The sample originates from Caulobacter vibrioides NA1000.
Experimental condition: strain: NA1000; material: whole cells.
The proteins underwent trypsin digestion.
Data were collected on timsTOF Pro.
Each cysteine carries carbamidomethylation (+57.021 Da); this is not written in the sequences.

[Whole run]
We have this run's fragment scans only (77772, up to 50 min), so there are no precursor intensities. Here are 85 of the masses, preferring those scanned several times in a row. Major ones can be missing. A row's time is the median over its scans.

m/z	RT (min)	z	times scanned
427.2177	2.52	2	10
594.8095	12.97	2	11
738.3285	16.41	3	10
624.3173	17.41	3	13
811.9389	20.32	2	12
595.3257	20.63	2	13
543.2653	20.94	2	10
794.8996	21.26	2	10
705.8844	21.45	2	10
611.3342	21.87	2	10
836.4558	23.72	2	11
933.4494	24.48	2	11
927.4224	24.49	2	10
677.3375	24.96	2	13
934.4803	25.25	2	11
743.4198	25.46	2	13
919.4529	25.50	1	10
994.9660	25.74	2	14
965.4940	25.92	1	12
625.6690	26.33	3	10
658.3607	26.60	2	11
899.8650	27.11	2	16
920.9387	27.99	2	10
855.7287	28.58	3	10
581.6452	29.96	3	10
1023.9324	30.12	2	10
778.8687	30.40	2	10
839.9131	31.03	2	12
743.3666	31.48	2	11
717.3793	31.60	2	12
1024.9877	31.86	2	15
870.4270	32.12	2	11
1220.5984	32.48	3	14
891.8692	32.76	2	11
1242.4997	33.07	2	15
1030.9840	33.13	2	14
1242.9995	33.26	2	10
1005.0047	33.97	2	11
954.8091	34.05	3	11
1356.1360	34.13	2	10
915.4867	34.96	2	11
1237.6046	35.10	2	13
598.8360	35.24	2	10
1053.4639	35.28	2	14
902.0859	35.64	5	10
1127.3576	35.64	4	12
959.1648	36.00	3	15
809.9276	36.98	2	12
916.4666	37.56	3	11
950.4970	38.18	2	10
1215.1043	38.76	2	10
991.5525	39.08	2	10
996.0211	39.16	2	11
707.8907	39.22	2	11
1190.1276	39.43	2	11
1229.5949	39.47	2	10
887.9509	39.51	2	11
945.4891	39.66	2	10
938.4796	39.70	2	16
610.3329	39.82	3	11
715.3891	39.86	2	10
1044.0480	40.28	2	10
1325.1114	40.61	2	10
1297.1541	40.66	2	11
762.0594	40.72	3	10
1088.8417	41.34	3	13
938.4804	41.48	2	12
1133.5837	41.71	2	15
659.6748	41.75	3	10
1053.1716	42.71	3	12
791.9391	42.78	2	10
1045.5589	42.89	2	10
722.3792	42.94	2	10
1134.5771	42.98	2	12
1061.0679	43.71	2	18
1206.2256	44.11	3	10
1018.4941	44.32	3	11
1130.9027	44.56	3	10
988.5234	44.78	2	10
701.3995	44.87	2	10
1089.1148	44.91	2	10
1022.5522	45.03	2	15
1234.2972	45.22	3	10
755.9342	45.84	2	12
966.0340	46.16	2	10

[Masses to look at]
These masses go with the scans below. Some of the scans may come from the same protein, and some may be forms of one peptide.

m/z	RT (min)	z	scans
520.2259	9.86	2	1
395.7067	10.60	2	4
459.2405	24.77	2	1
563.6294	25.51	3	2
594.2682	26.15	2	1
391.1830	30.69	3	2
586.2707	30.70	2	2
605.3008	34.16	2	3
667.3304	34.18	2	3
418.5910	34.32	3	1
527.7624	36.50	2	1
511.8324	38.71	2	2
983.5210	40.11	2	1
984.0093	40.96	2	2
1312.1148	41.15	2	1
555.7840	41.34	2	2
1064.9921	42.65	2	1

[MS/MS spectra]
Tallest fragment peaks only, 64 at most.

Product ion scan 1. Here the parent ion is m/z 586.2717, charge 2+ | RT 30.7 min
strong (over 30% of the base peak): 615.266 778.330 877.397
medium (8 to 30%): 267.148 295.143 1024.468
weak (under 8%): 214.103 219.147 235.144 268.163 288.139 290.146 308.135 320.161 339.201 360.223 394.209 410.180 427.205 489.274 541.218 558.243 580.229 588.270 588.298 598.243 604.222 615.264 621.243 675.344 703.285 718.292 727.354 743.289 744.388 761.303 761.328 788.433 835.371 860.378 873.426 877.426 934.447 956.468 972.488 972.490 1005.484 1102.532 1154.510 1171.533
Fragment annotation:
| m/z | ion |
|---|---|
| 290.146 | y2 |
| 427.205 | y3 |
| 558.243 | y4 |
| 615.266 | y5 |
| 308.135 | y5²⁺ |
| 778.330 | y6 |
| 877.397 | y7 |
| 1024.468 | y8 |
| 295.143 | b2 |
| 394.209 | b3 |
| 410.180 | y3-NH3 |
| 541.218 | y4-NH3 |
| 598.243 | y5-NH3 |
| 761.303 | y6-NH3 |
| 860.378 | y7-NH3 |
| 267.148 | a2 |
| 1171.533 | parent |
| 320.161 | internal VYG |
Top candidate: FFVYGMHDR
Probability: 0.99
Protein: Ribosomal protein L11 methyltransferase (prmA, Q9A838)

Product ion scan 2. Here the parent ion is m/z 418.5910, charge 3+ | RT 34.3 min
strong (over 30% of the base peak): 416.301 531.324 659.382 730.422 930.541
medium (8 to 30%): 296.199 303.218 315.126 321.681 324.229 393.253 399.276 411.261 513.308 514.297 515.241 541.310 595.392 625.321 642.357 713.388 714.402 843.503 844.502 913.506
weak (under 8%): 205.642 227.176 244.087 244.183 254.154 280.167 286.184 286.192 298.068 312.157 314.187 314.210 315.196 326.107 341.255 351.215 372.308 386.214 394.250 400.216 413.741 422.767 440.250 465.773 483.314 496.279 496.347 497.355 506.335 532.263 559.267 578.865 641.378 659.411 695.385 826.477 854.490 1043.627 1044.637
Fragment annotation:
| m/z | ion |
|---|---|
| 303.218 | y2 |
| 416.301 | y3 |
| 531.324 | y4 |
| 659.382 | y5 |
| 730.422 | y6 |
| 843.503 | y7 |
| 930.541 | y8 |
| 465.773 | y8²⁺ |
| 1043.627 | y9 |
| 578.865 | y10²⁺ |
| 324.229 | b3 |
| 411.261 | b4 |
| 595.392 | b6 |
| 286.184 | y2-NH3 |
| 399.276 | y3-NH3 |
| 513.308 | y4-H2O |
| 514.297 | y4-NH3 |
| 641.378 | y5-H2O |
| 642.357 | y5-NH3 |
| 321.681 | y5-NH3²⁺ |
| 713.388 | y6-NH3 |
| 826.477 | y7-NH3 |
| 413.741 | y7-NH3²⁺ |
| 913.506 | y8-NH3 |
| 393.253 | b4-H2O |
| 506.335 | b5-H2O |
| 227.176 | internal LI |
| 296.199 | internal LIS-H2O |
| 314.210 | internal LIS |
Top candidate: PLISLAQDIKR
Probability: 0.99
Protein: Ribosomal protein L11 methyltransferase (prmA, Q9A838)

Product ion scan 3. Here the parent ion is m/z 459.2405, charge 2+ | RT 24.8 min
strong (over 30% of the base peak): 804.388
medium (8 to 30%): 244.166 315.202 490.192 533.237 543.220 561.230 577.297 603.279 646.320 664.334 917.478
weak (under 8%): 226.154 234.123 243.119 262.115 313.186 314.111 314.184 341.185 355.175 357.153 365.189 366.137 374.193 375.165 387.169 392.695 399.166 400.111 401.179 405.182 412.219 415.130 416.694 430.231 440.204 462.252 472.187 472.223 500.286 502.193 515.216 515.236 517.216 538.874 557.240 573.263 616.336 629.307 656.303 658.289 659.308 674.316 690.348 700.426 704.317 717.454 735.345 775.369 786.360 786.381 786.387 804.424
Fragment annotation:
| m/z | ion |
|---|---|
| 244.166 | y2 |
| 315.202 | y3 |
| 430.231 | y4 |
| 577.297 | y5 |
| 664.334 | y6 |
| 374.193 | y7²⁺ |
| 804.388 | y8 |
| 341.185 | b4 |
| 603.279 | b6 |
| 674.316 | b7 |
| 412.219 | y4-H2O |
| 646.320 | y6-H2O |
| 365.189 | y7-H2O²⁺ |
| 786.381 | y8-H2O |
| 656.303 | b7-H2O |
| 226.154 | a3 |
| 313.186 | a4 |
| 917.478 | parent |
| 375.165 | internal GT[Dehydrated]SF |
Top candidate: LGT[Dehydrated]SFDAPK
Probability: 0.75
Other candidates: LGTS[Dehydrated]FDAPK (confidence 0.10)
Protein: Molybdopterin-guanine dinucleotide biosynthesis protein A (CCNA_02098, A0A0H3C9I1)

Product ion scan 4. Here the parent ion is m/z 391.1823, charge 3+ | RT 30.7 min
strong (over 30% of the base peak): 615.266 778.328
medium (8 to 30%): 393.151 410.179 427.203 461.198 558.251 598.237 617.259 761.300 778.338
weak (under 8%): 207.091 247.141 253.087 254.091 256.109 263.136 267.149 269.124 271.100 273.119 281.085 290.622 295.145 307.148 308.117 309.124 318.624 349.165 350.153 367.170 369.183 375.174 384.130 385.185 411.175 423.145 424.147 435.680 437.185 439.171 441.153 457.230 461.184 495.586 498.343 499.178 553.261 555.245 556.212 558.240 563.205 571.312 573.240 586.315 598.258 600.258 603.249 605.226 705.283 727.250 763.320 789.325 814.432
The same neutral mass as scan 1, in a different charge state and at about the same time. The peaks in common include scan 1's b2, y3, y4, y5 and y6.
Fragment annotation:
| m/z | ion |
|---|---|
| 427.203 | y3 |
| 558.240 | y4 |
| 615.266 | y5 |
| 778.328 | y6 |
| 295.145 | b2 |
| 273.119 | y2-NH3 |
| 410.179 | y3-NH3 |
| 598.237 | y5-NH3 |
| 761.300 | y6-NH3 |
| 267.149 | a2 |
| 385.185 | parent-H2O³⁺ |
| 247.141 | internal FV |
| 263.136 | internal VY |
| 384.130 | internal MHD |
| 441.153 | internal GMHD |
Top candidate: FFVYGMHDR
Probability: 0.99
Protein: Ribosomal protein L11 methyltransferase (prmA, Q9A838)

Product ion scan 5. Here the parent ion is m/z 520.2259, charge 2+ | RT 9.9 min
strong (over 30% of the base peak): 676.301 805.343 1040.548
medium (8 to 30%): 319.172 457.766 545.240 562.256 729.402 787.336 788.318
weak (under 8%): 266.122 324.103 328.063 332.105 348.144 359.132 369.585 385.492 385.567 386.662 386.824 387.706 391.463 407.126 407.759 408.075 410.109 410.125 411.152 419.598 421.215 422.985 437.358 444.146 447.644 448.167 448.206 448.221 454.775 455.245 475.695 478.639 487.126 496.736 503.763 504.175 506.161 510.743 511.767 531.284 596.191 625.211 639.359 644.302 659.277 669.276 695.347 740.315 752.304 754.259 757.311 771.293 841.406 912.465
Fragment annotation:
| m/z | ion |
|---|---|
| 319.172 | y3 |
| 448.221 | y4 |
| 562.256 | y5 |
| 676.301 | y6 |
| 805.343 | y7 |
| 545.240 | y5-NH3 |
| 659.277 | y6-NH3 |
| 787.336 | y7-H2O |
| 788.318 | y7-NH3 |
| 475.695 | y8-H2O²⁺ |
Top candidate: AYENNESGR
Probability: 0.99
Protein: Biosynthetic peptidoglycan transglycosylase (mtgA, B8GYX9)

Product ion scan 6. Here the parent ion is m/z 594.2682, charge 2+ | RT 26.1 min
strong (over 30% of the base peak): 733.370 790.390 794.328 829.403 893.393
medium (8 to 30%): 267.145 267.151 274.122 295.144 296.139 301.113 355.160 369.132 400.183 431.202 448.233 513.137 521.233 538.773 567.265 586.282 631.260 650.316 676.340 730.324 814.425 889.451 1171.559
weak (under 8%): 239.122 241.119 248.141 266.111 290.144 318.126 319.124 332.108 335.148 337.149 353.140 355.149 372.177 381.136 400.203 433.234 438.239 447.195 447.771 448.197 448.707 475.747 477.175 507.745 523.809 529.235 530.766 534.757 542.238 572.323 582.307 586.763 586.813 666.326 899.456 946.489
Relative to scan 1, the neutral mass is about 15.99 Da heavier. Shared peaks include that scan's b2 and y2. Moved by the same mass: that scan's y5 to 631.260, y6 to 794.328, y7 to 893.393.
Fragment annotation:
| m/z | ion |
|---|---|
| 290.144 | y2 |
| 631.260 | y5 |
| 794.328 | y6 |
| 893.393 | y7 |
| 447.195 | y7²⁺ |
| 295.144 | b2 |
| 567.265 | y5-CH4SO |
| 730.324 | y6-CH4SO |
| 267.151 | a2 |
Top candidate: FFVYGM[Oxidation]HDR
Probability: 0.99
Protein: Ribosomal protein L11 methyltransferase (prmA, Q9A838)

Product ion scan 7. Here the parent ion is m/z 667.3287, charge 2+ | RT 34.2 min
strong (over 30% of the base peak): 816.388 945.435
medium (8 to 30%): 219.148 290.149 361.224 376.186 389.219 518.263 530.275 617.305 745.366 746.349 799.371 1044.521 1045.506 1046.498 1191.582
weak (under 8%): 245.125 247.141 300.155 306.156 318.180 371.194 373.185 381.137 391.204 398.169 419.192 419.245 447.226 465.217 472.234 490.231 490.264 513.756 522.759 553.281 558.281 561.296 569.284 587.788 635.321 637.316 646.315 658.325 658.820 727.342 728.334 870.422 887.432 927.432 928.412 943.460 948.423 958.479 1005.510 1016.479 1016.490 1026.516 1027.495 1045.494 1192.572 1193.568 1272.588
Fragment annotation:
| m/z | ion |
|---|---|
| 306.156 | y2 |
| 419.245 | y3 |
| 530.275 | y4 |
| 617.305 | y5 |
| 745.366 | y6 |
| 373.185 | y6²⁺ |
| 816.388 | y7 |
| 945.435 | y8 |
| 1044.521 | y9 |
| 522.759 | y9²⁺ |
| 1191.582 | y10 |
| 290.149 | b3 |
| 389.219 | b4 |
| 518.263 | b5 |
| 727.342 | y6-H2O |
| 728.334 | y6-NH3 |
| 799.371 | y7-NH3 |
| 927.432 | y8-H2O |
| 928.412 | y8-NH3 |
| 1026.516 | y9-H2O |
| 1027.495 | y9-NH3 |
| 513.756 | y9-H2O²⁺ |
| 587.788 | y10-NH3²⁺ |
| 361.224 | a4 |
| 490.264 | a5 |
| 658.325 | parent-H2O²⁺ |
| 658.820 | parent-NH3²⁺ |
| 300.155 | internal VEA |
| 318.180 | internal AFV |
| 376.186 | internal FVE |
| 398.169 | internal AQSE[Dehydrated] |
| 447.226 | internal AFVE |
Top candidate: AAFVEAQSE[Dehydrated]LMR
Probability: 0.75
Other candidates: AAFVEAQS[Dehydrated]ELMR (confidence 0.15)
Protein: Small ribosomal subunit protein bS20 (rpsT, B8GWW4)

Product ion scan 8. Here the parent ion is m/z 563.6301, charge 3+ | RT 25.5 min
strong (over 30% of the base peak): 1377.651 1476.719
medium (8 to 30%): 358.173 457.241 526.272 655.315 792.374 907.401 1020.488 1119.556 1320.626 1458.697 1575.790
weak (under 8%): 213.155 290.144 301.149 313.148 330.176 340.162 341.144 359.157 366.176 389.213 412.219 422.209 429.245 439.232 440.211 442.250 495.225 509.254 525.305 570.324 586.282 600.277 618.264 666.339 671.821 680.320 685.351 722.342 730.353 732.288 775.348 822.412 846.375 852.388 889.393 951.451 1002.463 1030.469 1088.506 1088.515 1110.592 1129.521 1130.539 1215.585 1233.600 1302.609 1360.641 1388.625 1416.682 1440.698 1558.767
Fragment annotation:
| m/z | ion |
|---|---|
| 290.144 | y2 |
| 389.213 | y3 |
| 526.272 | y4 |
| 655.315 | y5 |
| 792.374 | y6 |
| 907.401 | y7 |
| 1020.488 | y8 |
| 1119.556 | y9 |
| 1233.600 | y10 |
| 1320.626 | y11 |
| 1377.651 | y12 |
| 1476.719 | y13 |
| 1575.790 | y14 |
| 570.324 | b6 |
| 775.348 | y6-NH3 |
| 889.393 | y7-H2O |
| 1215.585 | y10-H2O |
| 1302.609 | y11-H2O |
| 680.320 | y12-H2O²⁺ |
| 1458.697 | y13-H2O |
| 730.353 | y13-NH3²⁺ |
| 1558.767 | y14-NH3 |
| 301.149 | internal SNV |
| 358.173 | internal VGSN |
| 366.176 | internal IDH |
Top candidate: IVVGSNVIDHEHVDR
Probability: 0.99
Protein: NTF2 superfamily protein (CCNA_02028, A0A0H3C8T1)

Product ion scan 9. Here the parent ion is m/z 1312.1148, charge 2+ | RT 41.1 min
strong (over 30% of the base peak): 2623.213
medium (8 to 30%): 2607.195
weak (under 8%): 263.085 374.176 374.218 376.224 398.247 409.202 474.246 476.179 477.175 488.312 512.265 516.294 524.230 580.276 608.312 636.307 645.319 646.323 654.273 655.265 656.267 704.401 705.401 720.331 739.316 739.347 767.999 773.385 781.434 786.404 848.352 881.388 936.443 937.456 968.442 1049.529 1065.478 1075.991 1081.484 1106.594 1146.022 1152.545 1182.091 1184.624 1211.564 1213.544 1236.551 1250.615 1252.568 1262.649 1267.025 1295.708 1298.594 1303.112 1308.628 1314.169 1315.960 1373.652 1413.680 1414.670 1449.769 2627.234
Fragment annotation:
| m/z | ion |
|---|---|
| 374.218 | y3 |
| 516.294 | y5 |
| 645.319 | y6 |
| 773.385 | y8 |
| 936.443 | y9 |
| 1049.529 | y10 |
| 1250.615 | y13 |
| 1413.680 | y14 |
| 1075.991 | y20²⁺ |
| 374.176 | b3 |
| 636.307 | b5 |
| 881.388 | b7 |
| 608.312 | a5 |
| 1303.112 | parent-H2O²⁺ |
| 2623.213 | parent |
Top candidate: IMEVYMNSIEYGSGIYGAEAAAQR
Probability: 0.99
Protein: Biosynthetic peptidoglycan transglycosylase (mtgA, B8GYX9)

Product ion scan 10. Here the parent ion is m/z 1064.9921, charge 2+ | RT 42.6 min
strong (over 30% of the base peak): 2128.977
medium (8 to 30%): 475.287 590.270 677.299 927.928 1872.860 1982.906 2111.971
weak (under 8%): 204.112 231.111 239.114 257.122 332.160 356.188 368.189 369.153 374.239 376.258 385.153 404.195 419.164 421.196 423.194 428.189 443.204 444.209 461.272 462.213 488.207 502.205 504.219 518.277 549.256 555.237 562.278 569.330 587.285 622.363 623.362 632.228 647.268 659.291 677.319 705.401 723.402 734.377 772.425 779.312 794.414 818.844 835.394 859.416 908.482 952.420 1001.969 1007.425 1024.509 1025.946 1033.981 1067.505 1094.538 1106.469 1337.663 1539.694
Fragment annotation: no assignments
Top candidate: none found
Some peaks fit a peptide that may have been co-isolated: GAQWFSNGWADNATFTNIK/2 at m/z 1064.50, with y3 374.239, b4 443.204, y4 475.287, b5 590.270, b6 677.299, y6 723.402, y8 908.482

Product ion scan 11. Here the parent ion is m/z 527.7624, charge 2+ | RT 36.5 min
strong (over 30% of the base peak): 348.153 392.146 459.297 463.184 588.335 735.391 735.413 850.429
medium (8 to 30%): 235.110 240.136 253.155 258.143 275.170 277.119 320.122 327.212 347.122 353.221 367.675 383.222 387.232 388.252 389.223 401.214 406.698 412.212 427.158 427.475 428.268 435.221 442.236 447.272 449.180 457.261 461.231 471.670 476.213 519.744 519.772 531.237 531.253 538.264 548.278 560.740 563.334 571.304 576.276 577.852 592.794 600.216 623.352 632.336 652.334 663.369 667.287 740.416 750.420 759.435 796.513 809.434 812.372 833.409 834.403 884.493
Fragment annotation:
| m/z | ion |
|---|---|
| 275.170 | y2 |
| 388.252 | y3 |
| 459.297 | y4 |
| 588.335 | y5 |
| 735.413 | y6 |
| 850.429 | y7 |
| 320.122 | b3 |
| 258.143 | y2-NH3 |
| 571.304 | y5-NH3 |
| 833.409 | y7-NH3 |
| 449.180 | b4-H2O |
| 348.153 | internal FEA |
| 392.146 | internal DFE |
| 463.184 | internal DFEA |
Top candidate: GFDFEALQK
Probability: 0.99
Protein: Biosynthetic peptidoglycan transglycosylase (mtgA, B8GYX9)

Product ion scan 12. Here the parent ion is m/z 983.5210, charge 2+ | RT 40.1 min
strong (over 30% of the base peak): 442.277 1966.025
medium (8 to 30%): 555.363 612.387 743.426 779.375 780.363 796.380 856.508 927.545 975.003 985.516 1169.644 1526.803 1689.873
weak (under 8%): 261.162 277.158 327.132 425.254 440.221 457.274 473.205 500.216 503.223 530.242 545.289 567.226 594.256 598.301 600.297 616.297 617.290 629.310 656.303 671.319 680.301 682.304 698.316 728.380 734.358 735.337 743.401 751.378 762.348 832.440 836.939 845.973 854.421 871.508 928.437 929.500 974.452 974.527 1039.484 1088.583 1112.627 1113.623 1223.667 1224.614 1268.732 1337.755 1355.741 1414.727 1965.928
Fragment annotation:
| m/z | ion |
|---|---|
| 442.277 | y4 |
| 555.363 | y5 |
| 612.387 | y6 |
| 743.426 | y7 |
| 856.508 | y8 |
| 927.545 | y9 |
| 1112.627 | y11 |
| 1169.644 | y12 |
| 1268.732 | y13 |
| 1355.741 | y14 |
| 1526.803 | y16 |
| 1689.873 | y17 |
| 277.158 | b2 |
| 440.221 | b3 |
| 698.316 | b6 |
| 854.421 | b8 |
| 1039.484 | b10 |
| 425.254 | y4-NH3 |
| 1337.755 | y14-H2O |
| 836.939 | y17-NH3²⁺ |
| 594.256 | b5-NH3 |
| 680.301 | b6-H2O |
| 779.375 | b7-H2O |
| 780.363 | b7-NH3 |
| 974.527 | parent-H2O²⁺ |
| 975.003 | parent-NH3²⁺ |
| 1966.025 | parent |
| 1113.623 | y11 13C |
Top candidate: LYYNGSVGGQAIMGIPAVR
Probability: 0.99
Protein: Molybdopterin-guanine dinucleotide biosynthesis protein A (CCNA_02098, A0A0H3C9I1)

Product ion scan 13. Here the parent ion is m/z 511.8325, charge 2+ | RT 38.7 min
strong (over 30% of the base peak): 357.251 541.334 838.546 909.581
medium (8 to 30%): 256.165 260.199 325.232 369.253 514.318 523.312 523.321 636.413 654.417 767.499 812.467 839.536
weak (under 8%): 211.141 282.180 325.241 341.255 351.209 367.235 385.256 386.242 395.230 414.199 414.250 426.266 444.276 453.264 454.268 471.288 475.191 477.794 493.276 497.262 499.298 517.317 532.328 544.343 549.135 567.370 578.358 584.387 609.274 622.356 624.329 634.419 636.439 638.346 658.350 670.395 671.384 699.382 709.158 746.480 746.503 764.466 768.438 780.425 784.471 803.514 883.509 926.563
Fragment annotation:
| m/z | ion |
|---|---|
| 260.199 | y2 |
| 357.251 | y3 |
| 444.276 | y4 |
| 541.334 | y5 |
| 654.417 | y6 |
| 767.499 | y7 |
| 838.546 | y8 |
| 909.581 | y9 |
| 256.165 | b3 |
| 369.253 | b4 |
| 426.266 | y4-H2O |
| 523.321 | y5-H2O |
| 636.413 | y6-H2O |
| 341.255 | a4 |
| 395.230 | internal LPSP |
Top candidate: LAAILPSPLK
Probability: 0.99
Protein: Biosynthetic peptidoglycan transglycosylase (mtgA, B8GYX9)

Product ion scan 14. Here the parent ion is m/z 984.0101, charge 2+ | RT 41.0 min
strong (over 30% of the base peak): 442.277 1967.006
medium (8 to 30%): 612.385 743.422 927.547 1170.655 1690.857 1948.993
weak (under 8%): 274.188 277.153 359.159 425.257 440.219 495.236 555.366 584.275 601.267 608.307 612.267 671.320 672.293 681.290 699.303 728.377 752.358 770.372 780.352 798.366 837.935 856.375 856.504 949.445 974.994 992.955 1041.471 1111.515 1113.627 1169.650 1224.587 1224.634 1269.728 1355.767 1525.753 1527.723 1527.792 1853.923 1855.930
Against scan 12, the neutral mass is about 0.98 Da heavier. The peaks in common include that scan's y4, y5, y6, y7, y8, y9, y12 and y14. Shifted by that mass: scan 12's b6 to 699.303, y16 to 1527.792, y17 to 1690.857.
Fragment annotation:
| m/z | ion |
|---|---|
| 274.188 | y2 |
| 442.277 | y4 |
| 555.366 | y5 |
| 612.385 | y6 |
| 743.422 | y7 |
| 856.504 | y8 |
| 927.547 | y9 |
| 1169.650 | y12 |
| 1355.767 | y14 |
| 1527.792 | y16 |
| 1690.857 | y17 |
| 1853.923 | y18 |
| 277.153 | b2 |
| 440.219 | b3 |
| 612.267 | b5 |
| 699.303 | b6 |
| 798.366 | b7 |
| 1111.515 | b11 |
| 1224.587 | b12 |
| 1525.753 | b15 |
| 425.257 | y4-NH3 |
| 681.290 | b6-H2O |
| 780.352 | b7-H2O |
| 584.275 | a5 |
| 770.372 | a7 |
| 974.994 | parent-H2O²⁺ |
| 1967.006 | parent |
| 359.159 | internal N[Deamidated]GSV |
Top candidate: LYYN[Deamidated]GSVGGQAIMGIPAVR
Probability: 0.98
Protein: Molybdopterin-guanine dinucleotide biosynthesis protein A (CCNA_02098, A0A0H3C9I1)

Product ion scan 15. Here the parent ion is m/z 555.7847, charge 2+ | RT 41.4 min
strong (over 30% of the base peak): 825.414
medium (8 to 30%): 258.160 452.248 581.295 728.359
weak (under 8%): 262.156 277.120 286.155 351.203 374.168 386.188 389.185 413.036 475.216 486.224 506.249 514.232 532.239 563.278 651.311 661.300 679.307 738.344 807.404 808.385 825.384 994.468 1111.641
Fragment annotation:
| m/z | ion |
|---|---|
| 351.203 | y3 |
| 452.248 | y4 |
| 581.295 | y5 |
| 728.359 | y6 |
| 825.414 | y7 |
| 506.249 | y8²⁺ |
| 286.155 | b2 |
| 563.278 | y5-H2O |
| 807.404 | y7-H2O |
| 808.385 | y7-NH3 |
| 994.468 | y8-NH3 |
| 258.160 | a2 |
| 277.120 | internal FE |
| 475.216 | internal PFET |
| 532.239 | internal PFETG |
| 679.307 | internal PFETGF |
Top candidate: VWPFETGFK
Probability: 0.99
Protein: Molybdopterin-guanine dinucleotide biosynthesis protein A (CCNA_02098, A0A0H3C9I1)

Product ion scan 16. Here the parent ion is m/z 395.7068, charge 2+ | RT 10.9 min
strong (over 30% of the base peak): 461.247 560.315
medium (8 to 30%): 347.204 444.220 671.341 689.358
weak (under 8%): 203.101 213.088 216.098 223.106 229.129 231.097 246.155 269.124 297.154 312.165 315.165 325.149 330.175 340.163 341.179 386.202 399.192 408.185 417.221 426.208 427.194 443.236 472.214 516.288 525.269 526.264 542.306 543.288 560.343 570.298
Fragment annotation:
| m/z | ion |
|---|---|
| 246.155 | y2 |
| 347.204 | y3 |
| 461.247 | y4 |
| 560.315 | y5 |
| 689.358 | y6 |
| 231.097 | b2 |
| 229.129 | y2-NH3 |
| 330.175 | y3-NH3 |
| 443.236 | y4-H2O |
| 444.220 | y4-NH3 |
| 542.306 | y5-H2O |
| 543.288 | y5-NH3 |
| 671.341 | y6-H2O |
| 213.088 | b2-H2O |
| 203.101 | a2 |
| 216.098 | internal NT |
| 297.154 | internal VNT-H2O |
| 315.165 | internal VNT |
| 386.202 | internal VNTA |
Top candidate: TEVNTAR
Probability: 0.99
Protein: Small ribosomal subunit protein bS20 (rpsT, B8GWW4)

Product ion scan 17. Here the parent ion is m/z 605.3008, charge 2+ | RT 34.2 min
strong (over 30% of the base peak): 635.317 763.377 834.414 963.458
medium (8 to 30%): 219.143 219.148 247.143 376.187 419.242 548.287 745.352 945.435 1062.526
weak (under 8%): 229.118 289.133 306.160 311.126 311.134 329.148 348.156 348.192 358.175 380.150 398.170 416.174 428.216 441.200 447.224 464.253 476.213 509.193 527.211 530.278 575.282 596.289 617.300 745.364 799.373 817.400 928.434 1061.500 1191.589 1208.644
Fragment annotation:
| m/z | ion |
|---|---|
| 306.160 | y2 |
| 419.242 | y3 |
| 548.287 | y4 |
| 635.317 | y5 |
| 763.377 | y6 |
| 834.414 | y7 |
| 963.458 | y8 |
| 1062.526 | y9 |
| 247.143 | b2 |
| 376.187 | b3 |
| 447.224 | b4 |
| 575.282 | b5 |
| 289.133 | y2-NH3 |
| 530.278 | y4-H2O |
| 745.364 | y6-H2O |
| 358.175 | b3-H2O |
| 219.148 | a2 |
| 348.192 | a3 |
| 596.289 | parent-H2O²⁺ |
| 229.118 | internal VE |
| 311.134 | internal EAQ-H2O |
| 329.148 | internal EAQ |
| 428.216 | internal VEAQ |
Top candidate: FVEAQSELMR
Probability: 0.99
Protein: Small ribosomal subunit protein bS20 (rpsT, B8GWW4)

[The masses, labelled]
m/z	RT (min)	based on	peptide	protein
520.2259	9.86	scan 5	AYENNESGR	mtgA
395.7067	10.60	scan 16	TEVNTAR	rpsT
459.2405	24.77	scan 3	LGT[Dehydrated]SFDAPK (site uncertain)	Molybdopterin-guanine dinucleotide biosynthesis protein A (A0A0H3C9I1)
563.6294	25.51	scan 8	IVVGSNVIDHEHVDR	NTF2 superfamily protein (A0A0H3C8T1)
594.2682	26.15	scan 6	FFVYGM[Oxidation]HDR	prmA
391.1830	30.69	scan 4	FFVYGMHDR	prmA
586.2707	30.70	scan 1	FFVYGMHDR	prmA
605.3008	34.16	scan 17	FVEAQSELMR	rpsT
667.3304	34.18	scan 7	AAFVEAQSE[Dehydrated]LMR (site uncertain)	rpsT
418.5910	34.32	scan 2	PLISLAQDIKR	prmA
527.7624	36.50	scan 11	GFDFEALQK	mtgA
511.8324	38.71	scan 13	LAAILPSPLK	mtgA
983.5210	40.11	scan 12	LYYNGSVGGQAIMGIPAVR	Molybdopterin-guanine dinucleotide biosynthesis protein A (A0A0H3C9I1)
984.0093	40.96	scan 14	LYYN[Deamidated]GSVGGQAIMGIPAVR	Molybdopterin-guanine dinucleotide biosynthesis protein A (A0A0H3C9I1)
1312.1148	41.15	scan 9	IMEVYMNSIEYGSGIYGAEAAAQR	mtgA
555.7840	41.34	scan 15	VWPFETGFK	Molybdopterin-guanine dinucleotide biosynthesis protein A (A0A0H3C9I1)
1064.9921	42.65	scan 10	unknown	-

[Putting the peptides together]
- Scans 1, 2, 4 and 6: 2 peptides of Ribosomal protein L11 methyltransferase (prmA, Q9A838). These scans cover residues 100-108 and 229-239 of its 288 residues.
- Scans 3, 12, 14 and 15: 3 peptides of Molybdopterin-guanine dinucleotide biosynthesis protein A (CCNA_02098, A0A0H3C9I1). These scans cover residues 179-197, 209-217 and 270-278 of its 298 residues.
- Scans 5, 9, 11 and 13: 4 peptides of Biosynthetic peptidoglycan transglycosylase (mtgA, B8GYX9). These scans cover residues 83-100, 146-169 and 186-195 of its 229 residues.
- Scans 7, 16 and 17: 3 peptides of Small ribosomal subunit protein bS20 (rpsT, B8GWW4). These scans cover residues 18-24 and 49-60 of its 91 residues.